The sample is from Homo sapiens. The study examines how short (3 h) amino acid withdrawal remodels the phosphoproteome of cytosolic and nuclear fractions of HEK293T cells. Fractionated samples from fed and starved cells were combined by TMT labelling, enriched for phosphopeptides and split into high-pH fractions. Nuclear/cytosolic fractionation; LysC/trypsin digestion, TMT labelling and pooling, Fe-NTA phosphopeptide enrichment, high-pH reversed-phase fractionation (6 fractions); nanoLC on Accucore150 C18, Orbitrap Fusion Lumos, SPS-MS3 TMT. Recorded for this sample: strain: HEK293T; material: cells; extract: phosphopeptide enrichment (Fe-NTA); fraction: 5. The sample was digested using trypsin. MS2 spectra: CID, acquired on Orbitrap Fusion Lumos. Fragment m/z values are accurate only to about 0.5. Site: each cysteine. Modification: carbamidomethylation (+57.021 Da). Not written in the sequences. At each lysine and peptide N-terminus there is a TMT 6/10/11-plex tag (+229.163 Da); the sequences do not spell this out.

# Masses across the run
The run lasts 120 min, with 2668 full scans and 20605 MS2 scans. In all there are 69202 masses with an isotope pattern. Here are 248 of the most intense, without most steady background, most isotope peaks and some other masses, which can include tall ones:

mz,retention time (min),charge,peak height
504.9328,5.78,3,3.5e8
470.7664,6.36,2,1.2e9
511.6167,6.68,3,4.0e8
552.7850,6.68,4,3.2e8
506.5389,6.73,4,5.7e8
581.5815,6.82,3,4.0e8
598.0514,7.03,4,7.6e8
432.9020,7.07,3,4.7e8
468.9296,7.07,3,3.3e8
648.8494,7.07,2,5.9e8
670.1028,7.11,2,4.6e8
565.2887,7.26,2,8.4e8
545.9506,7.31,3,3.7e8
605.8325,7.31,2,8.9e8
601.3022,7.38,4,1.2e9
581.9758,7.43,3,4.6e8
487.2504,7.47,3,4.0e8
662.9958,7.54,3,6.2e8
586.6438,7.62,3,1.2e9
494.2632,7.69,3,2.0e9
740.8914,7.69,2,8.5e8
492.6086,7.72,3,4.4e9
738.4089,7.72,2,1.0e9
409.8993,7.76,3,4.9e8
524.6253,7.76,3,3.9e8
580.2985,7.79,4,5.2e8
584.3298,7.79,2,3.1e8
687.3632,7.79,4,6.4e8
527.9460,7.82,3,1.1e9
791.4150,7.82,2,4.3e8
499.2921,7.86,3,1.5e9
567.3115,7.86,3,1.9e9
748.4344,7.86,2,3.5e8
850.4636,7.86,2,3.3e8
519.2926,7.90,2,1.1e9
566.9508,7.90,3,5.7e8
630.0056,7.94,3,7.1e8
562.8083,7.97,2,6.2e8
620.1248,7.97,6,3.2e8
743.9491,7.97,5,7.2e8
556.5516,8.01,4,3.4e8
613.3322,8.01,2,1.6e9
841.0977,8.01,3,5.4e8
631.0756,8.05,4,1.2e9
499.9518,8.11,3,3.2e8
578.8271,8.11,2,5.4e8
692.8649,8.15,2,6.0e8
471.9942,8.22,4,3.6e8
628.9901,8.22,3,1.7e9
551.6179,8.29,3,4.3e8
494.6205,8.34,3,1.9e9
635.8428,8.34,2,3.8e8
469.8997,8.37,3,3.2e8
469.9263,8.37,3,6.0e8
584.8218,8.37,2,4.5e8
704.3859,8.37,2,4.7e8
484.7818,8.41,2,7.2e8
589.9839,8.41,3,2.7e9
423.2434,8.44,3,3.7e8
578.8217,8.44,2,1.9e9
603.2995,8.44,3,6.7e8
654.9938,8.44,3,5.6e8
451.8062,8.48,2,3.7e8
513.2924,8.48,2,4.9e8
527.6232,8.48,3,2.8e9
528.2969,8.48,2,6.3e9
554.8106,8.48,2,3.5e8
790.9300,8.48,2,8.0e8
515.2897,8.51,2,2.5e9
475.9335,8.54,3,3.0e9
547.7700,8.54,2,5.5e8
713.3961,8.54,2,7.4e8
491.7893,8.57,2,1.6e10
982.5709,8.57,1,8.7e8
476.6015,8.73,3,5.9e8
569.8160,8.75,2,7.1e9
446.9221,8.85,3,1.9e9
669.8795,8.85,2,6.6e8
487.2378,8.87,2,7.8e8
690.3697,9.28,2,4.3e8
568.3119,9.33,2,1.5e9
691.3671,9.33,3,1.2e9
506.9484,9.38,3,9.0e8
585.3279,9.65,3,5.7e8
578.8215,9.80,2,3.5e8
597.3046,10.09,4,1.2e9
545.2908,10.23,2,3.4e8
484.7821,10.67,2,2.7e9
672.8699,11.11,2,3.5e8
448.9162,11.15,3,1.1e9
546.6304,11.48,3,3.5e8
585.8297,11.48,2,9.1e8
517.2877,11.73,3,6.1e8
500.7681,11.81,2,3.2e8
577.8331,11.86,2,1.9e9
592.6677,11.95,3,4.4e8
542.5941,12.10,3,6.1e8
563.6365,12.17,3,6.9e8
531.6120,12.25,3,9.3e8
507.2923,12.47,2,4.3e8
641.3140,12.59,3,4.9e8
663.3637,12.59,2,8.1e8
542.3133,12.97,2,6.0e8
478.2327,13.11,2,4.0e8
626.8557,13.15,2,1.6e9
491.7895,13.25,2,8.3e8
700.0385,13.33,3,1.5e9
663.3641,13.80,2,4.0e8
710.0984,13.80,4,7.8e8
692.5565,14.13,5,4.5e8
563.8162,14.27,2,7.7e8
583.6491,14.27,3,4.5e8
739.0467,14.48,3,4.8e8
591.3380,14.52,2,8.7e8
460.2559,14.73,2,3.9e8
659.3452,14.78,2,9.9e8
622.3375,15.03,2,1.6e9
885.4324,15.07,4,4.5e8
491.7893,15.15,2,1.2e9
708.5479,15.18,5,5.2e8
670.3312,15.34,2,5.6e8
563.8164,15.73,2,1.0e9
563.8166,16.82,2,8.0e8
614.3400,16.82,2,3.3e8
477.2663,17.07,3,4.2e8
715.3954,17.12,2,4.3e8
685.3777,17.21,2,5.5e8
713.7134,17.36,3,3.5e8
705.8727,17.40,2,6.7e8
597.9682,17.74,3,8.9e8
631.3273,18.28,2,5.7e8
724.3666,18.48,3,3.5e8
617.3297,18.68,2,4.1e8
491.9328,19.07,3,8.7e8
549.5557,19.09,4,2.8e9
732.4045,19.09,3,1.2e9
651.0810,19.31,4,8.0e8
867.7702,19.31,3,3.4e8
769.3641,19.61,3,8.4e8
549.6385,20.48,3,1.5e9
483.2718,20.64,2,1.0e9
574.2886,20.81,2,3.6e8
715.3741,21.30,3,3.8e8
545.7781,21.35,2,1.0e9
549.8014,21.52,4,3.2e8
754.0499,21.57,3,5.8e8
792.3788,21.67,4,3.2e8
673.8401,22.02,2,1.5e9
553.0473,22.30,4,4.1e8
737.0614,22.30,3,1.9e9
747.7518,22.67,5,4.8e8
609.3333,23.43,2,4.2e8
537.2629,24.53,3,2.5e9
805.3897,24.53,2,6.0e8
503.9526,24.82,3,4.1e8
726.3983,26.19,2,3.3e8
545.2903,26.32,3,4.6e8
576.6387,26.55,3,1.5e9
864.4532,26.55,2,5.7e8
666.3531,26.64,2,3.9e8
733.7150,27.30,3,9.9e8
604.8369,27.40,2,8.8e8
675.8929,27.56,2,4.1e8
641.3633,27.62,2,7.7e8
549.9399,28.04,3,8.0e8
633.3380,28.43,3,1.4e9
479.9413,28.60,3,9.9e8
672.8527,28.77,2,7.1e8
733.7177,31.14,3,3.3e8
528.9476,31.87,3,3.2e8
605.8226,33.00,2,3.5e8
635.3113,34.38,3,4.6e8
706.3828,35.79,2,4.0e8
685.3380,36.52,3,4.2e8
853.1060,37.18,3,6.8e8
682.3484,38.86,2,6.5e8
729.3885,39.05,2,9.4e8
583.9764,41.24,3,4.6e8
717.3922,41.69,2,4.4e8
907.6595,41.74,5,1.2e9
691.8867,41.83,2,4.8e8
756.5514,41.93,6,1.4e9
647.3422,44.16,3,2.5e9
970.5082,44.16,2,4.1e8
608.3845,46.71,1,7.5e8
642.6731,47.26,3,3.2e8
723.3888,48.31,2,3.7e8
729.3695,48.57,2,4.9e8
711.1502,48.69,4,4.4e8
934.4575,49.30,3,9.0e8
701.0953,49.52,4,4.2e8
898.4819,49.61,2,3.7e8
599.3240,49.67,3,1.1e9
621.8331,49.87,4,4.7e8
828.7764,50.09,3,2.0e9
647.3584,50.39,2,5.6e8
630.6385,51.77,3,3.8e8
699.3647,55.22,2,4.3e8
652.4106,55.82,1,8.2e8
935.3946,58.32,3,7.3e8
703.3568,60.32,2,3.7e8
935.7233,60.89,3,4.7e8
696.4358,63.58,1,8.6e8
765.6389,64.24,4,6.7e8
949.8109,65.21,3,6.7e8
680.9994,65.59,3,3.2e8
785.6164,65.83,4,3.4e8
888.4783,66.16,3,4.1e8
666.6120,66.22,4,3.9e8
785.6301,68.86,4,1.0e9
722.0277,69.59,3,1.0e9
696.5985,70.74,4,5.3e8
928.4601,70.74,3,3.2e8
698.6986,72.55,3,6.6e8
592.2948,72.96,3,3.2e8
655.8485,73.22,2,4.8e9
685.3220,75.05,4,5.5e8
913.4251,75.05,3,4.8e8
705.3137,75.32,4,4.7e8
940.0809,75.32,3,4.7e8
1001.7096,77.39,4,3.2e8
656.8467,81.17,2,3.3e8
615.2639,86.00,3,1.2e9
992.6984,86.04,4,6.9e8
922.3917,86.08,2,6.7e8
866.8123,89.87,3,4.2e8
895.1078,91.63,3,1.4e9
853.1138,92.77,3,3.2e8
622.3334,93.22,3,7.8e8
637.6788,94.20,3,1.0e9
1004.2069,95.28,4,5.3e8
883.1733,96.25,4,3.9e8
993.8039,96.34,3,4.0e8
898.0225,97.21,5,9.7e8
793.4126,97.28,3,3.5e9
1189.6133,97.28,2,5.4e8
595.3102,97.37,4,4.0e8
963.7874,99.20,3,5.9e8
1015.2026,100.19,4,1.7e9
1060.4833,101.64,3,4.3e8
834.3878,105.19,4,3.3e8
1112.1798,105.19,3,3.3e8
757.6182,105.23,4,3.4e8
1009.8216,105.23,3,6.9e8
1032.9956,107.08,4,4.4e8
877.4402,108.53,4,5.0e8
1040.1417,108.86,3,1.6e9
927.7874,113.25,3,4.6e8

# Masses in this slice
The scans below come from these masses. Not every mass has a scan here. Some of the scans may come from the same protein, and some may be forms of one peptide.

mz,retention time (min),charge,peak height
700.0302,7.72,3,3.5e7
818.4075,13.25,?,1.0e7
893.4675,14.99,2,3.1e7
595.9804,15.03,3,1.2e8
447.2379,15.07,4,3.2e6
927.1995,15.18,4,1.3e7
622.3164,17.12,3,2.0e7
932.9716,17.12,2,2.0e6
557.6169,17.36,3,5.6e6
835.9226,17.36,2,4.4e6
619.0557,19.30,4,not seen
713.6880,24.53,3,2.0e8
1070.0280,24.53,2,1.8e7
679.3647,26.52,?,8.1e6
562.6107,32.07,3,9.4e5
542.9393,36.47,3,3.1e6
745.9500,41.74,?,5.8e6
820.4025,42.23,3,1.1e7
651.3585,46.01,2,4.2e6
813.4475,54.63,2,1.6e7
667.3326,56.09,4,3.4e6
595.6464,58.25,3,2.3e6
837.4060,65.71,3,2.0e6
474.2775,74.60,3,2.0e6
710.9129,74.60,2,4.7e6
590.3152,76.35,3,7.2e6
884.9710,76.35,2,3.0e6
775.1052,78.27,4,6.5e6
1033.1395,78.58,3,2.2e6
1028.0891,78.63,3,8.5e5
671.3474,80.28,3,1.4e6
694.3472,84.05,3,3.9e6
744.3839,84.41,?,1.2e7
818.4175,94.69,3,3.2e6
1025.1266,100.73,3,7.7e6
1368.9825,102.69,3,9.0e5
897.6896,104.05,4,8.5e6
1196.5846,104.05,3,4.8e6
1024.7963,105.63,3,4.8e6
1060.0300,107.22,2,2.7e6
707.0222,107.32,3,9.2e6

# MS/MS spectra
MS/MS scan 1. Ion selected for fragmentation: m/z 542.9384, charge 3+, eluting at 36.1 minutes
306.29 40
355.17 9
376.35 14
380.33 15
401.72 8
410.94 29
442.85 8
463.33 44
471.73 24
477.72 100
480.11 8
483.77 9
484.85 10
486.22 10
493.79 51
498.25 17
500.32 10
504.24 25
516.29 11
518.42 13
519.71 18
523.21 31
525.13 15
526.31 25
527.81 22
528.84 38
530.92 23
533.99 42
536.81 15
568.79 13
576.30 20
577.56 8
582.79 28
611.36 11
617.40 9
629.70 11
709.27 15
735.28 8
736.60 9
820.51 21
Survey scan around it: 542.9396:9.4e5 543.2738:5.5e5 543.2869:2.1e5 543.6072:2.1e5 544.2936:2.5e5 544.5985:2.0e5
Peaks accounted for:
376.35: y1 +K
463.33: y2 +S
576.30: y3 +L
820.51: y5 +PF
410.94: y5^2+
526.31: b6^2+
582.79: b7^2+ +L
709.27: b4-98
355.17: b4-98^2+
477.72: b6-98^2+
533.99: b7-98^2+
577.56: b8-98^2+
617.40: b8-18^2+
ID: RS[Phospho]SS[Phospho]PFLSK [tentative, 60%]; or RSS[Phospho]S[Phospho]PFLSK [speculative, 25%]; or RS[Phospho]S[Phospho]SPFLSK [speculative, 10%]
The fragments leave the site open.
From: Cyclin-dependent kinase 12 (CDK12, Q9NYV4)

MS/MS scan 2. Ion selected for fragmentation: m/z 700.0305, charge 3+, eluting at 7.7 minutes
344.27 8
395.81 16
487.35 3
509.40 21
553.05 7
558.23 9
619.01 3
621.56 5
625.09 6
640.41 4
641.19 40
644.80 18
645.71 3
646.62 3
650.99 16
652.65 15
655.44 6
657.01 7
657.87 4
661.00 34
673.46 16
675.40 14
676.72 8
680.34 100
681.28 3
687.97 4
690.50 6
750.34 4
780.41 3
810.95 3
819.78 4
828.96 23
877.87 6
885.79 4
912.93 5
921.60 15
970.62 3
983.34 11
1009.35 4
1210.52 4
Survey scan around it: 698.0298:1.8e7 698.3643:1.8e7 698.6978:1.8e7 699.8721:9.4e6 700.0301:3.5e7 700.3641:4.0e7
Peaks accounted for:
395.81: y3^2+ +GKK
558.23: y6^2+ +S[Phospho]GT
877.87: y12^2+
344.27: b1 +N
983.34: b7
509.40: y6-98^2+
780.41: y11-98^2+
828.96: y12-98^2+
1210.52: b10-98
ID: NPPENSDS[Phospho]GTGKK [tentative, 60%]; or NPPENSDSGT[Phospho]GKK [speculative, 30%]
The fragments leave the site open.
From: Eukaryotic translation initiation factor 5 (EIF5, P55010)

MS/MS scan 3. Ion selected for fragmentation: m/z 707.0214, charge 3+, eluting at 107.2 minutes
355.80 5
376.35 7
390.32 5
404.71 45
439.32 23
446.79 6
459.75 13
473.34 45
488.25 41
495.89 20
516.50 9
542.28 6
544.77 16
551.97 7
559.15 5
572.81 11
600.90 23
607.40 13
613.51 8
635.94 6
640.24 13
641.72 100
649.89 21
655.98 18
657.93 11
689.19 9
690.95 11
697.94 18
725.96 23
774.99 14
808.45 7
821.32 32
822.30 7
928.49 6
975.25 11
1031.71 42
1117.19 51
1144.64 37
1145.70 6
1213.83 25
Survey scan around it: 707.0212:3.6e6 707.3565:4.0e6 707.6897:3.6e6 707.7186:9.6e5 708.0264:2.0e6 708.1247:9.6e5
Peaks accounted for:
376.35: y1 +K
473.34: y2 +P
640.24: y3 +S[Phospho]
808.45: y5 +PA
404.71: y5^2+
975.25: y6 +S[Phospho]
488.25: y6^2+
544.77: y7^2+ +L
649.89: y9^2+ +PL
559.15: b3 +TLD
821.32: b5 +FD
459.75: b6^2+ +P
1031.71: b7 +L
516.50: b7^2+
1144.64: b8 +L
572.81: b8^2+
542.28: y3-98
613.51: y4-98
355.80: y5-98^2+
439.32: y6-98^2+
495.89: y7-98^2+
600.90: y9-98^2+
607.40: b9-98^2+
655.98: b10-98^2+
774.99: b12-98^2+
822.30: b5 isotope
1145.70: b8 isotope
ID: TLDFDPLLS[Phospho]PAS[Phospho]PK [firm, 99%]
From: Akirin-2 (AKIRIN2, Q53H80)

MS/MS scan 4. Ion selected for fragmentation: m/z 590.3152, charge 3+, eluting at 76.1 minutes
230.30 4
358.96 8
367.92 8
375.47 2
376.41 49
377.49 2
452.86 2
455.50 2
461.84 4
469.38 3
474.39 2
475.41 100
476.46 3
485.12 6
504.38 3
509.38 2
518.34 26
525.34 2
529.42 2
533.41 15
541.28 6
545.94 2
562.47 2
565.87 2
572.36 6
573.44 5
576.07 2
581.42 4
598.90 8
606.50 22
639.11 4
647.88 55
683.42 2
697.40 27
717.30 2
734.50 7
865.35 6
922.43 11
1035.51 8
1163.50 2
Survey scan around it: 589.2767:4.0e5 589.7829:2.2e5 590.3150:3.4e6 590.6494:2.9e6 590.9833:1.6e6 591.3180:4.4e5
Peaks accounted for:
376.41: y1 +K
475.41: y2 +V
606.50: y3 +M
734.50: y4 +Q
367.92: y4^2+
565.87: y8^2+
865.35: b5
922.43: b6 +G
461.84: b6^2+
1035.51: b7 +L
518.34: b7^2+
1163.50: b8 +Q
647.88: b9^2+ +M
541.28: b3-98
469.38: b7-98^2+
533.41: b8-98^2+
598.90: b9-98^2+
358.96: b1 or y4-18^2+
377.49: y1 isotope
476.46: y2 isotope
ID: EVT[Phospho]PEGLQMVK [firm, 99%]
From: Bifunctional phosphoribosylaminoimidazole carboxylase/phosphoribosylaminoimidazole succinocarboxamide synthetase (PAICS, P22234)

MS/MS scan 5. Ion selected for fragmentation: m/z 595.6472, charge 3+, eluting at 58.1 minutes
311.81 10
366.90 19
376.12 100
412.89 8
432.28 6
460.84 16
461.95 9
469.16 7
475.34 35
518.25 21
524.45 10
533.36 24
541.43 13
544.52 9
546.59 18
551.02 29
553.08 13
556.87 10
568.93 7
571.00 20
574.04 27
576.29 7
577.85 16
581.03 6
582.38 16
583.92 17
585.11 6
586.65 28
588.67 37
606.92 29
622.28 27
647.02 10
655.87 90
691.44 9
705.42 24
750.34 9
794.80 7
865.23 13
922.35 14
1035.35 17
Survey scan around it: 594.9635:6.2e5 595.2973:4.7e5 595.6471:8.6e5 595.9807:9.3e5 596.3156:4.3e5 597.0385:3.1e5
Against scan 4, the neutral mass is about 16.00 Da heavier. Shared peaks include scan 4's b5, b6, b7, b7^2+, y1 and y2. Moved by the same mass, divided by the ion's charge: that scan's b9^2+ to 655.87, y3 to 622.28, y4 to 750.34, y8^2+ to 574.04.
Peaks accounted for:
376.12: y1 +K
475.34: y2 +V
622.28: y3 +M[Oxidation]
311.81: y3^2+
750.34: y4 +Q
432.28: y5^2+ +L
460.84: y6^2+ +G
574.04: y8^2+ +PE
865.23: b5
922.35: b6 +G
1035.35: b7 +L
518.25: b7^2+
582.38: b8^2+ +Q
655.87: b9^2+ +M[Oxidation]
705.42: b10^2+ +V
412.89: b6-98^2+
469.16: b7-98^2+
533.36: b8-98^2+
606.92: b9-98^2+
ID: EVT[Phospho]PEGLQM[Oxidation]VK [firm, 99%]
From: Bifunctional phosphoribosylaminoimidazole carboxylase/phosphoribosylaminoimidazole succinocarboxamide synthetase (PAICS, P22234)

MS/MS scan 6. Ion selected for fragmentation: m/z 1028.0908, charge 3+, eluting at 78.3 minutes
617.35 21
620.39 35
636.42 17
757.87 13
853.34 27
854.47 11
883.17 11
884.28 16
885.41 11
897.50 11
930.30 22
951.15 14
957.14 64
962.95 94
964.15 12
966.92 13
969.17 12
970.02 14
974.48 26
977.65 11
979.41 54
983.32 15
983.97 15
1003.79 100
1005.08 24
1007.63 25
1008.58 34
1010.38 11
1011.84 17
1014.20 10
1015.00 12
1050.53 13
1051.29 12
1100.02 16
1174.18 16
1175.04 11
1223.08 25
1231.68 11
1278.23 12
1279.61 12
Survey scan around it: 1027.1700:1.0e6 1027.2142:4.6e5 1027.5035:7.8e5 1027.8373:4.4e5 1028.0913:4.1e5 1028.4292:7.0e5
Peaks accounted for:
620.39: y3 +PFK
897.50: b6-18
636.42: b10-98^2+
1223.08: b19-18^2+
1231.68: b20-98^2+
974.48: a7
ID: AVS[Phospho]GYQSHDDSSDNS[Phospho]ECSFPFK [speculative, 10%]; or AVSGYQS[Phospho]HDDSSDNS[Phospho]ECSFPFK [speculative, 5%]; or AVS[Phospho]GYQSHDDSS[Phospho]DNSECSFPFK [speculative, 5%]; or AVS[Phospho]GYQSHDDS[Phospho]SDNSECSFPFK [speculative, 5%]
The fragments leave the site open.
From: Zinc finger MYM-type protein 2 (ZMYM2, Q9UBW7), if the peptide is right

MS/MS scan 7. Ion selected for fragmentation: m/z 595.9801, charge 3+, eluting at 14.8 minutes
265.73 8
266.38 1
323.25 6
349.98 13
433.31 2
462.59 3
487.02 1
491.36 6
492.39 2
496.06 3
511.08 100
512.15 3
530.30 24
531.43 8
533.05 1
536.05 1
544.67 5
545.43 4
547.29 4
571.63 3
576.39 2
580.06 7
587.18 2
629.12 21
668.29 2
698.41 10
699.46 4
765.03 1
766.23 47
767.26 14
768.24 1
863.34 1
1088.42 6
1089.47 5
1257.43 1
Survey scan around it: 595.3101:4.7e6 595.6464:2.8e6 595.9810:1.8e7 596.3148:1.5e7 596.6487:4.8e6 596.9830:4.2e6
Peaks accounted for:
433.31: y2 +GK
530.30: y3 +P
265.73: y3^2+
698.41: y5 +PA
349.98: y5^2+
462.59: y7^2+ +PQ
511.08: y8^2+ +P
766.23: b5
863.34: b6 +P
1088.42: b8 +PQ
496.06: b8-98^2+
629.12: b10^2+ or y11-98^2+
531.43: y3 isotope
699.46: y5 isotope
767.26: b5 isotope
ID: NSS[Phospho]PAPPQPAPGK [firm, 98%]
From: Cyclin-dependent kinase 12 (CDK12, Q9NYV4)

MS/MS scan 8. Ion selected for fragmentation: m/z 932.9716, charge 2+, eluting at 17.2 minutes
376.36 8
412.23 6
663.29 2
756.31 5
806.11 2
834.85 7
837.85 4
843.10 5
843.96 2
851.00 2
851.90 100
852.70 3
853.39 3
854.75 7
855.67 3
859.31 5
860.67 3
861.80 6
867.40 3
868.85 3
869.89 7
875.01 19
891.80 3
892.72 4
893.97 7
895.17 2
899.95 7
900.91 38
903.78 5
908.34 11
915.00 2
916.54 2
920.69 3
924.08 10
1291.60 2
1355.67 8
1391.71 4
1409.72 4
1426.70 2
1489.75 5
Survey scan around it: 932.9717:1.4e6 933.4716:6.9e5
Peaks accounted for:
376.36: y1 +K
756.31: y4 +HQD
1355.67: y9
1489.75: b10
412.23: b2-98
1391.71: b10-98
924.08: prec-18^2+
ID: LS[Phospho]PQM[Oxidation]QVHQDK [good, 90%]
From: Nucleosome-remodeling factor subunit BPTF (BPTF, Q12830)

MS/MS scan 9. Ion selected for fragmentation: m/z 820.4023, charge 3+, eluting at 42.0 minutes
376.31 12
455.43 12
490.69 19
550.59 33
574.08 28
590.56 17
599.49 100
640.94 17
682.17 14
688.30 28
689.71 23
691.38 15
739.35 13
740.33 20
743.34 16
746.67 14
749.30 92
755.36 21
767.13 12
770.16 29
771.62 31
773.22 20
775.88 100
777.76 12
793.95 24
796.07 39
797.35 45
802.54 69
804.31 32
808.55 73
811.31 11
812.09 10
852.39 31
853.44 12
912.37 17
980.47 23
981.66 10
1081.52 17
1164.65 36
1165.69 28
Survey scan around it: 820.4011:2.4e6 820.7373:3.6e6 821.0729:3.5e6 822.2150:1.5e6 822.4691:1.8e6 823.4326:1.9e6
Peaks accounted for:
376.31: y1 +K
688.30: y4 +PTN
912.37: y6 +GS[Phospho]
599.49: y9^2+ +PST
689.71: y10^2+ +T[Phospho]
740.33: y11^2+ +T
775.88: y12^2+ +A
804.31: y13^2+ +G
739.35: b5
852.39: b6 +I
980.47: b8 +GA
490.69: b8^2+
1081.52: b9 +T
802.54: b14^2+
640.94: y10-98^2+
691.38: y11-98^2+
755.36: y13-98^2+
1164.65: b10-98
793.95: b14-18^2+
550.59: y8^2+ or y9-98^2+
853.44: b6 isotope
981.66: b8 isotope
1165.69: b10-98 isotope
ID: QPGQVIGATT[Phospho]PSTGS[Phospho]PTNK [tentative, 45%]; or QPGQVIGATTPS[Phospho]TGS[Phospho]PTNK [speculative, 25%]; or QPGQVIGATTPST[Phospho]GS[Phospho]PTNK [speculative, 10%]; or QPGQVIGATT[Phospho]PS[Phospho]TGSPTNK [speculative, 5%]
The fragments leave the site open.
From: YEATS domain-containing protein 2 (YEATS2, Q9ULM3)

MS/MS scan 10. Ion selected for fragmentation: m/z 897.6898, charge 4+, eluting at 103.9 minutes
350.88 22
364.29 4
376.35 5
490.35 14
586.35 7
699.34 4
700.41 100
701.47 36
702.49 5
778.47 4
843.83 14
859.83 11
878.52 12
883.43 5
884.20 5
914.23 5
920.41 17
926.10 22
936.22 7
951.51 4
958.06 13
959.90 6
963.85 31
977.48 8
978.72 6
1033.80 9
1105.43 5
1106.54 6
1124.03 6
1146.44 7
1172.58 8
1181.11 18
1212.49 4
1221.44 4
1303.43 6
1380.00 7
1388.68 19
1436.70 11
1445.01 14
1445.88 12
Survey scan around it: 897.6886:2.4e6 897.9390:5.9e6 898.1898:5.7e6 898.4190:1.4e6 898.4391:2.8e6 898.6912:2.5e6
Peaks accounted for:
376.35: y1 +K
490.35: y2 +N
700.41: y4 +PI
350.88: y4^2+
859.83: y13^2+
959.90: y15^2+ +LS
936.22: b15^2+
1124.03: b18^2+ +NDF
1445.01: b24^2+
977.48: b7-18
843.83: b14-98^2+
883.43: b14-18^2+
701.47: y4 isotope
ID: VTSS[Phospho]PITSEEESNLSNDFIDENGLPINK [speculative, 35%]; or VTS[Phospho]SPITSEEESNLSNDFIDENGLPINK [speculative, 10%]
The fragments leave the site open.
From: Nucleosome-remodeling factor subunit BPTF (BPTF, Q12830), if the peptide is right

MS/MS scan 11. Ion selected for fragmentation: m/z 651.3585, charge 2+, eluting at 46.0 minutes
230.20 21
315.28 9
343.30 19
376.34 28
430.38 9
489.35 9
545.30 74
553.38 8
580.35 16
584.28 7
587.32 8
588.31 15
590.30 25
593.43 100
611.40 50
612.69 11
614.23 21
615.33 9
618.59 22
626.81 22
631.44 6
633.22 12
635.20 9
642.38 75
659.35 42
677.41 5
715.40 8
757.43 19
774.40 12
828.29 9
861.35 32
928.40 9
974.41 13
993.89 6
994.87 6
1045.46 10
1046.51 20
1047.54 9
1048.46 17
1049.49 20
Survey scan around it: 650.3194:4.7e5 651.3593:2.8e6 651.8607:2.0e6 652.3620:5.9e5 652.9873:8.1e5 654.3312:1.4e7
Peaks accounted for:
376.34: y1 +K
489.35: y2 +L
590.30: y3 +T
757.43: y4 +S[Phospho]
343.30: b1 +I
430.38: b2 +S
545.30: b3 +D
659.35: y4-98
774.40: y5-98
715.40: b5-98
315.28: a1
642.38: prec-18^2+
ID: ISDS[Phospho]TLK [tentative, 40%]; or LSDS[Phospho]TLK [tentative, 40%]; or ISDST[Phospho]LK [speculative, 15%]
From: YEATS domain-containing protein 2 (YEATS2, Q9ULM3) (or a close relative)

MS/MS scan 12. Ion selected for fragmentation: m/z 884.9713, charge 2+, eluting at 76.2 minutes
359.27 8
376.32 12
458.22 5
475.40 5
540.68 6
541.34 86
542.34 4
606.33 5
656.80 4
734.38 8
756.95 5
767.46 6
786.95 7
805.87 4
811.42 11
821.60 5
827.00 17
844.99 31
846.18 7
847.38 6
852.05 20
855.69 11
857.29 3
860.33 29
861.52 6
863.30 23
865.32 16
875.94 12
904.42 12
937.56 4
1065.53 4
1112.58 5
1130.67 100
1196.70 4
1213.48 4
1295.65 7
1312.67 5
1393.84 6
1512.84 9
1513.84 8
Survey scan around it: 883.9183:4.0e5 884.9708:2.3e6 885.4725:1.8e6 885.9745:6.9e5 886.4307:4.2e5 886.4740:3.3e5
Same neutral mass as scan 4, at another charge and at about the same time. The peaks in common include scan 4's b5, y1, y2, y3 and y4.
Peaks accounted for:
376.32: y1 +K
475.40: y2 +V
606.33: y3 +M
734.38: y4 +Q
1130.67: y8
359.27: b1 +E
865.32: b5
1112.58: y8-18
1213.48: y9-98
1312.67: y10-98
541.34: b3-98
767.46: b5-98
937.56: b7-98
1065.53: b8-98
1196.70: b9-98
1295.65: b10-98
904.42: y6 or b6-18
875.94: prec-18^2+
542.34: b3-98 isotope
ID: EVT[Phospho]PEGLQMVK [firm, 99%]
From: Bifunctional phosphoribosylaminoimidazole carboxylase/phosphoribosylaminoimidazole succinocarboxamide synthetase (PAICS, P22234)

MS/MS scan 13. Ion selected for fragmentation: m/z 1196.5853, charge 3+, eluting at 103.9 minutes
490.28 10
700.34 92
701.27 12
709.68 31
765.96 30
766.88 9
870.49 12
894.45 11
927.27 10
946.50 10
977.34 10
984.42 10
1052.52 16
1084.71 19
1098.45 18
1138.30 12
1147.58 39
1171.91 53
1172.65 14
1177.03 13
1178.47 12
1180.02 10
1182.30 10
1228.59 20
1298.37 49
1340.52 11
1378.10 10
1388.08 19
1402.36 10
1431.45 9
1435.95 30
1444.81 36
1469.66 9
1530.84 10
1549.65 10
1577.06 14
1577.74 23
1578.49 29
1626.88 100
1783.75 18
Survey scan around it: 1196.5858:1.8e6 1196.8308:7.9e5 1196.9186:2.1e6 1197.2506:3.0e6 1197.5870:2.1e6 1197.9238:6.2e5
Peaks accounted for:
490.28: y2 +NK
700.34: y4 +PI
870.49: y6 +GL
1228.59: y9 +DEN
894.45: b6
1340.52: b10
1469.66: b11 +E
1783.75: b14 +SNL
1388.08: b23^2+
1444.81: b24^2+ +L
1549.65: b26^2+ +PI
1530.84: y26-98^2+
977.34: b7-18
1435.95: b24-18^2+
701.27: y4 isotope
ID: VTSS[Phospho]PITSEEESNLSNDFIDENGLPINK [fair, 65%]; or VTS[Phospho]SPITSEEESNLSNDFIDENGLPINK [speculative, 15%]; or VT[Phospho]SSPITSEEESNLSNDFIDENGLPINK [speculative, 5%]
The fragments leave the site open.
From: Nucleosome-remodeling factor subunit BPTF (BPTF, Q12830)

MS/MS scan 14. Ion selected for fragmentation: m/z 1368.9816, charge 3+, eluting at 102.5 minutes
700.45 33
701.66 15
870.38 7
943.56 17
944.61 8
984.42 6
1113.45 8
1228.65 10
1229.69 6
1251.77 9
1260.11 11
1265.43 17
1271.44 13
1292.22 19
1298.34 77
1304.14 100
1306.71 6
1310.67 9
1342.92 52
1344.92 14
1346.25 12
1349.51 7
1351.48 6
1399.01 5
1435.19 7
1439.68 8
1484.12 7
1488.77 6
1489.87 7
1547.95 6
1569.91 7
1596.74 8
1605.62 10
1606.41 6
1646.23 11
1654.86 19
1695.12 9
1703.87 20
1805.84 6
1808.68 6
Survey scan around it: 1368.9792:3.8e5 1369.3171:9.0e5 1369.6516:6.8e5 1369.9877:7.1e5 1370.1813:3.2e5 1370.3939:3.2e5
Peaks accounted for:
700.45: y4
870.38: y6 +GL
984.42: y7 +N
1113.45: y8 +E
1228.65: y9 +D
1488.77: y11 +FI
1439.68: b9
1435.19: y23-98^2+
1251.77: b7 or b17^2+
1260.11: b18-98^2+ or y19-18^2+
1229.69: y9 isotope
ID: KVTSS[Phospho]PITSEEES[Phospho]NLS[Phospho]NDFIDENGLPINK [speculative, 15%]; or KVTSS[Phospho]PITS[Phospho]EEESNLS[Phospho]NDFIDENGLPINK [speculative, 10%]; or KVTSS[Phospho]PITS[Phospho]EEES[Phospho]NLSNDFIDENGLPINK [speculative, 10%]; or KVTSS[Phospho]PIT[Phospho]S[Phospho]EEESNLSNDFIDENGLPINK [speculative, 5%]
The fragments leave the site open.
From: Nucleosome-remodeling factor subunit BPTF (BPTF, Q12830), if the peptide is right

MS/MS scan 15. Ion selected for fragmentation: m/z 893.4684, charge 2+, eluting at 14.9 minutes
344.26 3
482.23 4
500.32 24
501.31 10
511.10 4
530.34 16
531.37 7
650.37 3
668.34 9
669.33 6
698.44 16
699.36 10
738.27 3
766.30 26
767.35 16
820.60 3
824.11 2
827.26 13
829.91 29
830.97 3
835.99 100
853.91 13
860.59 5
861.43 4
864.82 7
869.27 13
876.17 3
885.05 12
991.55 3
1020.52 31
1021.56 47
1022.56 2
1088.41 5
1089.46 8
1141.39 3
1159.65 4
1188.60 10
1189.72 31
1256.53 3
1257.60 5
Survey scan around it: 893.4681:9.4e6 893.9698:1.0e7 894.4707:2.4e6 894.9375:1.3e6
Same neutral mass as scan 7, in a different charge state and at about the same time. Recurring here: that scan's b5, b8, y3 and y5.
Peaks accounted for:
530.34: y3 +PGK
698.44: y5 +PA
1020.52: y8 +PPQ
1188.60: y10 +PA
344.26: b1 +N
766.30: b5
1088.41: b8 +PPQ
1256.53: b10 +PA
1257.60: y11-98
500.32: b3-98
668.34: b5-98
738.27: a5
501.31: b3-98 isotope
531.37: y3 isotope
767.35: b5 isotope
ID: NSS[Phospho]PAPPQPAPGK [good, 85%]; or NS[Phospho]SPAPPQPAPGK [speculative, 10%]
The fragments leave the site open.
From: Cyclin-dependent kinase 12 (CDK12, Q9NYV4)

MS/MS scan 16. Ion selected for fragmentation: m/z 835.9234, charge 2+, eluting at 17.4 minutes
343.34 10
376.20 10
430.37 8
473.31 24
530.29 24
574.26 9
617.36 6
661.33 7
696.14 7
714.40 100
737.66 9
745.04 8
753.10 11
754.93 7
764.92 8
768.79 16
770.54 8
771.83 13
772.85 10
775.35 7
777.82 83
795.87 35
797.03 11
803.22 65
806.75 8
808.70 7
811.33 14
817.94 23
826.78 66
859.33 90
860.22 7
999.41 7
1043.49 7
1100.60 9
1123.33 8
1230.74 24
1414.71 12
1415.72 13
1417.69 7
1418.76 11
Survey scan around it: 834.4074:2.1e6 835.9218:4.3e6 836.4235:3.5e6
Peaks accounted for:
376.20: y1 +K
473.31: y2 +P
530.29: y3 +G
617.36: y4 +S
714.40: y5 +P
343.34: b1 +L
430.37: b2 +S
574.26: b4 +GS
661.33: b5 +S
999.41: y8-98
859.33: b7-98
1043.49: b9-98
1123.33: b9-18
1100.60: b10-98
826.78: prec-18^2+
860.22: b7-98 isotope
ID: LSGSSES[Phospho]PSGPK [good, 95%]
From: Protein phosphatase EYA1 (EYA1, Q99502)

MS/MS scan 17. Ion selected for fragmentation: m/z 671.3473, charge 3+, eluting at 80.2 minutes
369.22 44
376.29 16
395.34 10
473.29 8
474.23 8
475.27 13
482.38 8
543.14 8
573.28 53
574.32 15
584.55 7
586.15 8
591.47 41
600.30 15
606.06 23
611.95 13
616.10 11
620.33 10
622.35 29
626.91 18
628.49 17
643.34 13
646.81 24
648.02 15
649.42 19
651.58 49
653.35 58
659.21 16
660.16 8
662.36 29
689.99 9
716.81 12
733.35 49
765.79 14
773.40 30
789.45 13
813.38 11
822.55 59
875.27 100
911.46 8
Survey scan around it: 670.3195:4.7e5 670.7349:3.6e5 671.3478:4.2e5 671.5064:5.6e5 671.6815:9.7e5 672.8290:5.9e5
Peaks accounted for:
369.22: y3 +PPR
482.38: y4 +L
789.45: y7 +PPL
395.34: y7^2+
733.35: b5
765.79: b12^2+
822.55: b13^2+ +L
600.30: b4-18
611.95: b10-98^2+
716.81: b12-98^2+
773.40: b13-98^2+
543.14: y9^2+ or y10-98^2+
591.47: y11-98^2+ or y10^2+
ID: TSISDPPES[Phospho]PPLLPPR [good, 85%]
From: Son of sevenless homolog 1 (SOS1, Q07889)

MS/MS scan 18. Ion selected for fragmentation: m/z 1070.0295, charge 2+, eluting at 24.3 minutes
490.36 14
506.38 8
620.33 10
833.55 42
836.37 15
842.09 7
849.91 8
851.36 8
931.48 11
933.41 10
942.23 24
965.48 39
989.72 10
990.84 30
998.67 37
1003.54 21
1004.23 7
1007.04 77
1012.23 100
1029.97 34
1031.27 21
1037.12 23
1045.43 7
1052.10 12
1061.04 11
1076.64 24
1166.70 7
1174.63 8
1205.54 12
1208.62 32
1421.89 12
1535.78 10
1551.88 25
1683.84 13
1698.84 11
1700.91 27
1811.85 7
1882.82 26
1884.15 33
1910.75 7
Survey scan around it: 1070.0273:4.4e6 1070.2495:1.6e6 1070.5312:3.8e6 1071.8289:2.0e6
Peaks accounted for:
490.36: y2 +NK
931.48: y5 +PYT[Phospho]
1174.63: y7 +SR
506.38: b2 +LY
620.33: b3 +N
836.37: b5 +SE
965.48: b6 +E
1208.62: b8 +SR
989.72: y6-98
1076.64: y7-98
1205.54: y8-98
1535.78: y11-98
1698.84: y12-98
849.91: y12-98^2+
1551.88: b11-98
833.55: b12-98^2+ or y5-98
1061.04: prec-18^2+
ID: LYNSEESRPYT[Phospho]NK [firm, 99%]
From: Cyclin-dependent kinase 12 (CDK12, Q9NYV4)

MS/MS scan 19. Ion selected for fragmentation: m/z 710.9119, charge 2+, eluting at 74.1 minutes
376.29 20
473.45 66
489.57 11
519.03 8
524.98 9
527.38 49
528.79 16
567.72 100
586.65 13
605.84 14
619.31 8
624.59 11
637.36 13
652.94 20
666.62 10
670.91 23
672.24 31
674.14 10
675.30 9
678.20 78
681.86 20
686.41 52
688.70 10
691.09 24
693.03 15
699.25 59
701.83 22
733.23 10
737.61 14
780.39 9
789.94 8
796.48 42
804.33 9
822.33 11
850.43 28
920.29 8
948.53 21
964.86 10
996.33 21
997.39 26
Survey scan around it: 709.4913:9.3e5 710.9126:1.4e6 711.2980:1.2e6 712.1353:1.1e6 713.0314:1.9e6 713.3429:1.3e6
Peaks accounted for:
376.29: y1 +K
473.45: y2 +P
586.65: y3 +L
699.25: y4 +L
796.48: y5 +P
948.53: b6
527.38: b3-98
850.43: b6-98
701.83: prec-18^2+
ID: EVS[Phospho]PLLPK [good, 90%]; or DS[Phospho]LPLLPK [speculative, 10%]
The fragments do not clearly separate these candidates.
From: Zinc finger homeobox protein 3 (ZFHX3, Q15911)

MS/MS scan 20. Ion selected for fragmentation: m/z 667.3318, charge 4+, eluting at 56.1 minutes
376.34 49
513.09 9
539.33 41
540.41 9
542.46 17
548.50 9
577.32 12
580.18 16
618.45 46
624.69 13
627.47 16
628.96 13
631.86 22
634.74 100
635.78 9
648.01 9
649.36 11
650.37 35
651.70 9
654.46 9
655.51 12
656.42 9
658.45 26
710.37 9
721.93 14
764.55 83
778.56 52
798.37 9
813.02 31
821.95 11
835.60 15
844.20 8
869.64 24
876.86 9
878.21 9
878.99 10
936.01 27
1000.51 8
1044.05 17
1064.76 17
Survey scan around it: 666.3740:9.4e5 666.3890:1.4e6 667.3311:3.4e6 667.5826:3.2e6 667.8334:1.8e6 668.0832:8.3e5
Peaks accounted for:
376.34: y1 +K
539.33: y2 +Y
577.32: b9^2+
721.93: b12^2+ +SSD
778.56: b13^2+ +I
936.01: b16^2+ +SLD
1000.51: b17^2+ +E
1064.76: b18^2+ +Q
649.36: y3-18
650.37: y3-17
655.51: b11-18^2+
869.64: b15-18^2+
513.09: y6^2+ or b7^2+
540.41: y2 isotope
ID: RTGSNIS[Phospho]GASSDISLDEQYK [speculative, 30%]; or RTGSNISGASS[Phospho]DISLDEQYK [speculative, 20%]; or RTGSNISGAS[Phospho]SDISLDEQYK [speculative, 20%]; or RTGSNISGASSDIS[Phospho]LDEQYK [speculative, 15%]
The fragments leave the site open.
From: Oxysterol-binding protein 1 (OSBP, P22059)

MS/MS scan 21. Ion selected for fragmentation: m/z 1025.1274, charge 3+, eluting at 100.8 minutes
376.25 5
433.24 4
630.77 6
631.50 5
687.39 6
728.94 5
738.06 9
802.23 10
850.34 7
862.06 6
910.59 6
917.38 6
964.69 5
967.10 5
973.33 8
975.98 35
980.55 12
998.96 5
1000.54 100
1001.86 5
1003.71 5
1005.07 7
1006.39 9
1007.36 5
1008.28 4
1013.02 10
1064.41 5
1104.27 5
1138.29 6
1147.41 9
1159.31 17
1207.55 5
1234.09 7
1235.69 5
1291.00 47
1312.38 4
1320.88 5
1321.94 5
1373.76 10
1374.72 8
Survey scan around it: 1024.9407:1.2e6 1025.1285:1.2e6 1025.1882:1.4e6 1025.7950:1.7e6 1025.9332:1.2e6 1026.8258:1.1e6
Peaks accounted for:
376.25: y1 +K
433.24: y2 +G
973.33: y6
1104.27: y7 +M
850.34: y12^2+
917.38: b7
1147.41: b9 +TE
1373.76: b11 +LL
687.39: b11^2+
738.06: b12^2+ +T
862.06: b14^2+ +M[Oxidation]T
1006.39: y7-98
1000.54: b8-18
728.94: b12-18^2+
910.59: b15-18^2+
975.98: b16-18^2+
802.23: b6 or b13-18^2+
1007.36: y7-98 isotope
1374.72: b11 isotope
ID: VSSDALDTELLTM[Oxidation]TDMMS[Phospho]EDEGK via the M+1 peak [fair, 65%]; or VSSDALDTELLTMTDM[Oxidation]MS[Phospho]EDEGK via the M+1 peak [speculative, 15%]
The fragments leave the site open.
From: Zinc finger MYM-type protein 2 (ZMYM2, Q9UBW7), if the peptide is right

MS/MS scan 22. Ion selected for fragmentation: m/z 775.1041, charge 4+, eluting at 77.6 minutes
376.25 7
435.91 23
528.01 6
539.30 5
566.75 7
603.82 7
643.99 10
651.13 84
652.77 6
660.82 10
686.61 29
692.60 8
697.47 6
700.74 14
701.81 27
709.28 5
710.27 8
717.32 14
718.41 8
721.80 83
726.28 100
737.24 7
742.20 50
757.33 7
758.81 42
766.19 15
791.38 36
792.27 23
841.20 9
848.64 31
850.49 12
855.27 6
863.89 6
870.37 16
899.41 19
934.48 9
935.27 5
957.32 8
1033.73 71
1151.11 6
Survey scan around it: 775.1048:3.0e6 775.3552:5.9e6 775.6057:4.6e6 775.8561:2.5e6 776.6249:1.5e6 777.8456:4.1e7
Peaks accounted for:
376.25: y1 +K
539.30: y2 +Y
870.37: y5 +PPH
435.91: y5^2+
651.13: y9^2+
686.61: y10^2+ +A
791.38: y12^2+ +PL
528.01: y12^3+
848.64: y13^2+ +N
934.48: y15^2+ +GD
721.80: y17^3+ +S[Phospho]Q
701.81: b9^2+
863.89: b12^2+ +NPL
566.75: b7-98^2+
652.77: b9-98^2+
710.27: b10-98^2+
850.49: b13-98^2+
ID: RS[Phospho]QSS[Phospho]S[Phospho]QGDNPLAPGYLPPHYK [speculative, 30%]; or RSQS[Phospho]S[Phospho]S[Phospho]QGDNPLAPGYLPPHYK [speculative, 30%]; or RS[Phospho]QS[Phospho]S[Phospho]SQGDNPLAPGYLPPHYK [speculative, 15%]; or RS[Phospho]QS[Phospho]SS[Phospho]QGDNPLAPGYLPPHYK [speculative, 10%]
The fragments leave the site open.
From: Protein FAM83H (FAM83H, Q6ZRV2)

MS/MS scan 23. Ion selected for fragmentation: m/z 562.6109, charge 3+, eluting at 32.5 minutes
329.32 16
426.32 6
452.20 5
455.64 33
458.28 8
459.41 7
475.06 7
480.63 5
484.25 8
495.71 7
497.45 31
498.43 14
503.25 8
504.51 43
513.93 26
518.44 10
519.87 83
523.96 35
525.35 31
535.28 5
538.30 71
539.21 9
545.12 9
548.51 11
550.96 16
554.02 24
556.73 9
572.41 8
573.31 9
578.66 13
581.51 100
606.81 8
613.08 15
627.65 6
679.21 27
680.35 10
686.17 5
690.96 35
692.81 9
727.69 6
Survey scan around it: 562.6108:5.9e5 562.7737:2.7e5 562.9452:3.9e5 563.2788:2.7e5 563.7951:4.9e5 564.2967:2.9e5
Peaks accounted for:
458.28: y4
686.17: y7 +GGN
455.64: y9^2+ +GS[Phospho]
504.51: y10^2+ +P
581.51: y12^2+ +PG
329.32: b1 +V
426.32: b2 +P
525.35: b3 +V
497.45: a3
679.21: y14^2+ or b5
556.73: prec-18^3+
ID: VPVPGPGS[Phospho]GGNGPER [firm, 99%]
From: Protein FAM83H (FAM83H, Q6ZRV2)

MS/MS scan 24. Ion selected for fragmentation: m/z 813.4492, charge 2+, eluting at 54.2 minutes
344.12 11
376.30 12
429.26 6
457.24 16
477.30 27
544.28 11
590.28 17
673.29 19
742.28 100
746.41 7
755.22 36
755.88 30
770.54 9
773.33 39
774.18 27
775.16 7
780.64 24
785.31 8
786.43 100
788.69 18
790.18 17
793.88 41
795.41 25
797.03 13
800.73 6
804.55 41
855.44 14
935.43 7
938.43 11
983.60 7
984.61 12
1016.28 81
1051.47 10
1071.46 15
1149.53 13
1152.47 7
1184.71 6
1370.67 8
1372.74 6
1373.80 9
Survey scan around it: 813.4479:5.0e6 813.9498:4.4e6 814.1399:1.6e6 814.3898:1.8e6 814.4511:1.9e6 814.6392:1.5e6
Peaks accounted for:
376.30: y1 +K
477.30: y2 +T
590.28: y3 +I
786.43: y5 +PV
344.12: b1 +N
457.24: b2 +L
544.28: b3 +S
673.29: b4 +E
1149.53: b8
855.44: y6-98
935.43: y6-18
984.61: y7-98
1071.46: y8-98
1184.71: y9-98
742.28: b5-98
938.43: b7-98
1051.47: b8-98
429.26: a2
804.55: prec-18^2+
ID: NLSES[Phospho]PVITK [firm, 99%]
From: Nucleosome-remodeling factor subunit BPTF (BPTF, Q12830)

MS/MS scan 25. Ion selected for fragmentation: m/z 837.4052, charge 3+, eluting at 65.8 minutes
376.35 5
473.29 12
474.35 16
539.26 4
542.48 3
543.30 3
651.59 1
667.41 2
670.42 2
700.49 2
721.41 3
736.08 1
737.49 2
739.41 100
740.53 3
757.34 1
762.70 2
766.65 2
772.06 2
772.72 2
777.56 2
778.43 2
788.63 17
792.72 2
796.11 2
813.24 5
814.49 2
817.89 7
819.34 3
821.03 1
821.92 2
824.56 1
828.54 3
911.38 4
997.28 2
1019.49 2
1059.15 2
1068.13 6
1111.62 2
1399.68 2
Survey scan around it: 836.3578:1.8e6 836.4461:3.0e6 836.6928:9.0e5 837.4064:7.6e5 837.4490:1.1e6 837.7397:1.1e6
Peaks accounted for:
376.35: y1 +K
539.26: y2 +Y
911.38: y5 +DEQ
1111.62: y7 +SL
1399.68: b12
700.49: b12^2+
1068.13: b18^2+
828.54: b7-98
ID: TGSNIS[Phospho]GASSDISLDEQYK [tentative, 45%]; or TGS[Phospho]NISGASSDISLDEQYK [speculative, 30%]; or T[Phospho]GSNISGASSDISLDEQYK [speculative, 5%]
The fragments leave the site open.
From: Oxysterol-binding protein 1 (OSBP, P22059)

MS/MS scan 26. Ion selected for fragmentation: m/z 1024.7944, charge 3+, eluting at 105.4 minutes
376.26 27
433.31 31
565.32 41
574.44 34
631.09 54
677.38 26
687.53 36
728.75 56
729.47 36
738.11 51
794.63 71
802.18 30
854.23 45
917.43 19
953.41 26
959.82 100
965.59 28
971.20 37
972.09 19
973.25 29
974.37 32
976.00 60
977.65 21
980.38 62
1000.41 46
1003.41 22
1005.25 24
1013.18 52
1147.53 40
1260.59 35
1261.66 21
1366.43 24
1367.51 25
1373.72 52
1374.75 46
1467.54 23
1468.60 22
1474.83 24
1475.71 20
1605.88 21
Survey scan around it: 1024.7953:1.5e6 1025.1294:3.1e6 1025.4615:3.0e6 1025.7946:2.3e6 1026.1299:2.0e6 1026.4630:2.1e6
Peaks accounted for:
376.26: y1 +K
433.31: y2 +G
677.38: y4 +DE
973.25: y6 +S[Phospho]E
1366.43: y9 +DMM[Oxidation]
1467.54: y10 +T
917.43: b7
1147.53: b9 +TE
574.44: b9^2+
1260.59: b10 +L
1373.72: b11 +L
687.53: b11^2+
1474.83: b12 +T
738.11: b12^2+
1605.88: b13 +M
854.23: b14^2+ +T
794.63: b13-18^2+
1261.66: b10 isotope
1367.51: y9 isotope
1374.75: b11 isotope
1468.60: y10 isotope
1475.71: b12 isotope
ID: VSSDALDTELLTMTDMM[Oxidation]S[Phospho]EDEGK [tentative, 60%]; or VSSDALDTELLTMTDM[Oxidation]MS[Phospho]EDEGK [speculative, 35%]
The fragments leave the site open.
From: Zinc finger MYM-type protein 2 (ZMYM2, Q9UBW7)

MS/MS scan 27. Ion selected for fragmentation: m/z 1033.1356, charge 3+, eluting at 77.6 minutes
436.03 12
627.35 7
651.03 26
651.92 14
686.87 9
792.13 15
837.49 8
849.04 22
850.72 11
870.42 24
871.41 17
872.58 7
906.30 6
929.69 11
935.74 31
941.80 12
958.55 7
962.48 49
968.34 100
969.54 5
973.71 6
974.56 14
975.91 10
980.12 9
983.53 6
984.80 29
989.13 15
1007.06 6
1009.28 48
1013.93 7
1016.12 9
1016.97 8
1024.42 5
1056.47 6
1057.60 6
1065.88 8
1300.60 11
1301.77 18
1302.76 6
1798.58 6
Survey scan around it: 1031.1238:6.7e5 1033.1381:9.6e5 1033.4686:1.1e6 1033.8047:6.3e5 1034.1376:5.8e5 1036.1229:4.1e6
Peaks accounted for:
870.42: y5
436.03: y5^2+
983.53: y6 +L
1300.60: y9 +PGY
651.03: y9^2+
686.87: y10^2+ +A
906.30: y14^2+
837.49: b5-98
850.72: b13-98^2+
1009.28: b16-98^2+
1065.88: b17-98^2+
ID: RS[Phospho]QSS[Phospho]S[Phospho]QGDNPLAPGYLPPHYK [speculative, 20%]; or RSQS[Phospho]S[Phospho]S[Phospho]QGDNPLAPGYLPPHYK [speculative, 20%]; or RS[Phospho]QS[Phospho]SS[Phospho]QGDNPLAPGYLPPHYK [speculative, 15%]; or RS[Phospho]QS[Phospho]S[Phospho]SQGDNPLAPGYLPPHYK [speculative, 10%]
The fragments leave the site open.
From: Protein FAM83H (FAM83H, Q6ZRV2), if the peptide is right

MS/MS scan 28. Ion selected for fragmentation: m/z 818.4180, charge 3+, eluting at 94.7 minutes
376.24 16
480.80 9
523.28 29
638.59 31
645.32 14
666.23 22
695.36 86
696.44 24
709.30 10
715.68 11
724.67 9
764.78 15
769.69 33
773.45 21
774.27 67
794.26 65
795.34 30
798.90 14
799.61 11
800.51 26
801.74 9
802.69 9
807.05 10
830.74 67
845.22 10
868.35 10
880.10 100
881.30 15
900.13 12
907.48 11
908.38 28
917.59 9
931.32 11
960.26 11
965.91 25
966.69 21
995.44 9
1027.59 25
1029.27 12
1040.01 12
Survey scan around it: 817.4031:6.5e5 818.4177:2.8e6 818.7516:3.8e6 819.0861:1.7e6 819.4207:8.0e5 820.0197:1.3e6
Peaks accounted for:
376.24: y1 +K
523.28: y2 +F
638.59: y3 +D
695.36: y4 +G
794.26: y5 +V
907.48: y6 +I
960.26: b6
480.80: b6^2+
709.30: b10^2+
774.27: b11^2+ +E
880.10: b13^2+ +IV
908.38: b14^2+ +G
965.91: b15^2+ +D
666.23: b4-98
830.74: b12^2+ or b13-98^2+
696.44: y4 isotope
795.34: y5 isotope
ID: ESHT[Phospho]PVSIQEEIVGDFK [tentative, 60%]; or ES[Phospho]HTPVSIQEEIVGDFK [tentative, 40%]
The fragments leave the site open.
From: Nucleosome-remodeling factor subunit BPTF (BPTF, Q12830)

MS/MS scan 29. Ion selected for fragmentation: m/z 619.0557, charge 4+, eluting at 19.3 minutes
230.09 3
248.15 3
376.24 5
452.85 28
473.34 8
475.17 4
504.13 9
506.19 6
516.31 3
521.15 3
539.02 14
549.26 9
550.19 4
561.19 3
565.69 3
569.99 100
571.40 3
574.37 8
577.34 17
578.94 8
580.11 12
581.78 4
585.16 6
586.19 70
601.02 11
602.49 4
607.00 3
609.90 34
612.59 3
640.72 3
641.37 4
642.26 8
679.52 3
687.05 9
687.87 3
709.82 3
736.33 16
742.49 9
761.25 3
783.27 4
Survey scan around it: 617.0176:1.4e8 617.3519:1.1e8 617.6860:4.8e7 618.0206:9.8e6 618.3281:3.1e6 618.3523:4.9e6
Peaks accounted for: none
ID: no reliable match

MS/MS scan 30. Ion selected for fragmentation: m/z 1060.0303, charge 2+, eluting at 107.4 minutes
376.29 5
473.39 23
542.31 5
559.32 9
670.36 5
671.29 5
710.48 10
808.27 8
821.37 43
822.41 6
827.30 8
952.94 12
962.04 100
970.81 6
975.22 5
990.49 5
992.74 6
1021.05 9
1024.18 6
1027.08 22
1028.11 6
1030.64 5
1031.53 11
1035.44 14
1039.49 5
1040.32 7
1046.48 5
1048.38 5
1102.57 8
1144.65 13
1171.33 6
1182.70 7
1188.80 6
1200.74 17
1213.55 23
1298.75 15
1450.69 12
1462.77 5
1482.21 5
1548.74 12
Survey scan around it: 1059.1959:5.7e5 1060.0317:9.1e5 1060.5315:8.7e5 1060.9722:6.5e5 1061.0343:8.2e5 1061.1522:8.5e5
Same neutral mass as scan 3, at another charge and at about the same time. The peaks in common include scan 3's b3, b5, b7, b8, y1, y2 and y5.
Peaks accounted for:
376.29: y1 +K
473.39: y2 +P
808.27: y5 +PAS[Phospho]
1298.75: y9
559.32: b3 +TLD
821.37: b5 +FD
1031.53: b7 +PL
1144.65: b8 +L
542.31: y3-98
710.48: y5-98
990.49: y7-98
1200.74: y9-98
1462.77: y11-98
1213.55: b9-98
1548.74: b12-98
822.41: b5 isotope
ID: TLDFDPLLS[Phospho]PAS[Phospho]PK [firm, 99%]
From: Akirin-2 (AKIRIN2, Q53H80)

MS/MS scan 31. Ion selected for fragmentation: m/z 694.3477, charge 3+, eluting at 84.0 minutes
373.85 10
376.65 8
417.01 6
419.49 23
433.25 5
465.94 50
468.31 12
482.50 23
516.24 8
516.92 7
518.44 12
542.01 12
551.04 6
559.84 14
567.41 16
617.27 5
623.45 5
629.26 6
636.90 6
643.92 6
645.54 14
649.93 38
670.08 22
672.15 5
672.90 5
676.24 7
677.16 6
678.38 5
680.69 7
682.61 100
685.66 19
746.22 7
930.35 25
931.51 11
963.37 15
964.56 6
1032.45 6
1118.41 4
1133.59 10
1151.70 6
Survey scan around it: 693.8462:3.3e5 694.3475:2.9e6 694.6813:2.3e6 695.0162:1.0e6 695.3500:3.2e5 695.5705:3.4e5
Peaks accounted for:
746.22: y6
373.85: y6^2+
930.35: y8 +PS
465.94: y8^2+
516.24: y9^2+ +T
1118.41: y10 +S
559.84: y10^2+
963.37: b7
1151.70: b9 +ST
1032.45: b8-18
482.50: y4 or b7^2+
567.41: y11-98^2+ or b9-18^2+
1133.59: y11-98 or b9-18
931.51: y8 isotope
964.56: b7 isotope
ID: IVSGS[Phospho]PISTPSPS[Phospho]PLPR [fair, 70%]; or IVS[Phospho]GSPISTPSPS[Phospho]PLPR [speculative, 20%]; or IVSGS[Phospho]PISTPS[Phospho]PSPLPR [speculative, 5%]
The fragments leave the site open.
From: YEATS domain-containing protein 2 (YEATS2, Q9ULM3)

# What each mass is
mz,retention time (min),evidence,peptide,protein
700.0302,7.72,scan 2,NPPENSDS[Phospho]GTGKK (site uncertain),EIF5
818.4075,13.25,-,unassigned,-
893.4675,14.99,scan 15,NSS[Phospho]PAPPQPAPGK (site uncertain),CDK12
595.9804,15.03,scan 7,NSS[Phospho]PAPPQPAPGK,CDK12
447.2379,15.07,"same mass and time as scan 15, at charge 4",NSS[Phospho]PAPPQPAPGK (site uncertain),CDK12
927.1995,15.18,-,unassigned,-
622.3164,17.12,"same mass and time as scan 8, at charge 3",LS[Phospho]PQM[Oxidation]QVHQDK,BPTF
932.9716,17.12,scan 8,LS[Phospho]PQM[Oxidation]QVHQDK,BPTF
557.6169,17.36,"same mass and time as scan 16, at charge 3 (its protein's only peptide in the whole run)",LSGSSES[Phospho]PSGPK,EYA1 (rests on one peptide)
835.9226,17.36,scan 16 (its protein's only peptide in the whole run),LSGSSES[Phospho]PSGPK,EYA1 (rests on one peptide)
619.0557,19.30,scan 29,unassigned,-
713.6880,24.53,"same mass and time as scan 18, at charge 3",LYNSEESRPYT[Phospho]NK,CDK12
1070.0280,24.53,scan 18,LYNSEESRPYT[Phospho]NK,CDK12
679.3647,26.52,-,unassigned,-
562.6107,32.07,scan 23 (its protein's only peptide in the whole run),VPVPGPGS[Phospho]GGNGPER,FAM83H (rests on one peptide)
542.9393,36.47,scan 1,RS[Phospho]SS[Phospho]PFLSK (site uncertain),CDK12
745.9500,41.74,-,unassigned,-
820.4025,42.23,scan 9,QPGQVIGATT[Phospho]PSTGS[Phospho]PTNK (site uncertain),YEATS2
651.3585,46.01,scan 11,ISDS[Phospho]TLK (site uncertain),YEATS2 (or a close relative)
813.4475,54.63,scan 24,NLSES[Phospho]PVITK,BPTF
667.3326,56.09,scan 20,RTGSNIS[Phospho]GASSDISLDEQYK (site uncertain),OSBP
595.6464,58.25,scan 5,EVT[Phospho]PEGLQM[Oxidation]VK,PAICS
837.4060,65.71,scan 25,TGSNIS[Phospho]GASSDISLDEQYK (site uncertain),OSBP
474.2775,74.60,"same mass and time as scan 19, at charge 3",EVS[Phospho]PLLPK,ZFHX3
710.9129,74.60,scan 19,EVS[Phospho]PLLPK,ZFHX3
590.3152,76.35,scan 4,EVT[Phospho]PEGLQMVK,PAICS
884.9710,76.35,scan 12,EVT[Phospho]PEGLQMVK,PAICS
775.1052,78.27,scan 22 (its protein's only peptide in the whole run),RS[Phospho]QSS[Phospho]S[Phospho]QGDNPLAPGYLPPHYK (site uncertain),FAM83H (rests on one peptide)
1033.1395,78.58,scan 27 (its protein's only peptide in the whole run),RS[Phospho]QSS[Phospho]S[Phospho]QGDNPLAPGYLPPHYK (only a guess),"FAM83H, if the peptide is right (rests on one peptide)"
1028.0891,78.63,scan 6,AVS[Phospho]GYQSHDDSSDNS[Phospho]ECSFPFK (only a guess),"ZMYM2, if the peptide is right"
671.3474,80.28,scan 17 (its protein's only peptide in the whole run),TSISDPPES[Phospho]PPLLPPR,SOS1 (rests on one peptide)
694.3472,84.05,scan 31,IVSGS[Phospho]PISTPSPS[Phospho]PLPR (site uncertain),YEATS2
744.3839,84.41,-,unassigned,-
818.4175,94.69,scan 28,ESHT[Phospho]PVSIQEEIVGDFK (site uncertain),BPTF
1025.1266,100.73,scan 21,VSSDALDTELLTM[Oxidation]TDMMS[Phospho]EDEGK via the M+1 peak (uncertain),"ZMYM2, if the peptide is right"
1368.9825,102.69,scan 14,KVTSS[Phospho]PITSEEES[Phospho]NLS[Phospho]NDFIDENGLPINK (only a guess),"BPTF, if the peptide is right"
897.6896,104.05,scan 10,VTSS[Phospho]PITSEEESNLSNDFIDENGLPINK (only a guess),"BPTF, if the peptide is right"
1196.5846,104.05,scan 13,VTSS[Phospho]PITSEEESNLSNDFIDENGLPINK (site uncertain),BPTF
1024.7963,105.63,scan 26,VSSDALDTELLTMTDMM[Oxidation]S[Phospho]EDEGK (site uncertain),ZMYM2
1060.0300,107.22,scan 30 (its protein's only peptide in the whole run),TLDFDPLLS[Phospho]PAS[Phospho]PK,AKIRIN2 (rests on one peptide)
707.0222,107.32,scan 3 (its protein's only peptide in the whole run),TLDFDPLLS[Phospho]PAS[Phospho]PK,AKIRIN2 (rests on one peptide)

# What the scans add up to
- Scans 1, 7, 15 and 18: 3 peptides of Cyclin-dependent kinase 12 (CDK12, Q9NYV4). These scans cover residues 331-339, 883-895 and 1081-1093 of its 1490 residues.
- Scans 8, 13, 24 and 28: 4 peptides of Nucleosome-remodeling factor subunit BPTF (BPTF, Q12830). These scans cover residues 736-752, 1227-1236, 1670-1697 and 2369-2379 of its 3046 residues. Scans 10 and 14 may belong here too.
- Scans 9, 11 and 31: 3 peptides of YEATS domain-containing protein 2 (YEATS2, Q9ULM3). These scans cover residues 461-477, 505-523 and 924-930 of its 1422 residues. 1 of the peptides could also come from a close relative.
- Scans 20 and 25: 2 peptides of Oxysterol-binding protein 1 (OSBP, P22059). These scans cover residues 376-395 of its 807 residues.
- Scans 22 and 23: 2 peptides of Protein FAM83H (FAM83H, Q6ZRV2). These scans cover residues 4-25 and 640-654 of its 1179 residues. Scan 27 may belong here too.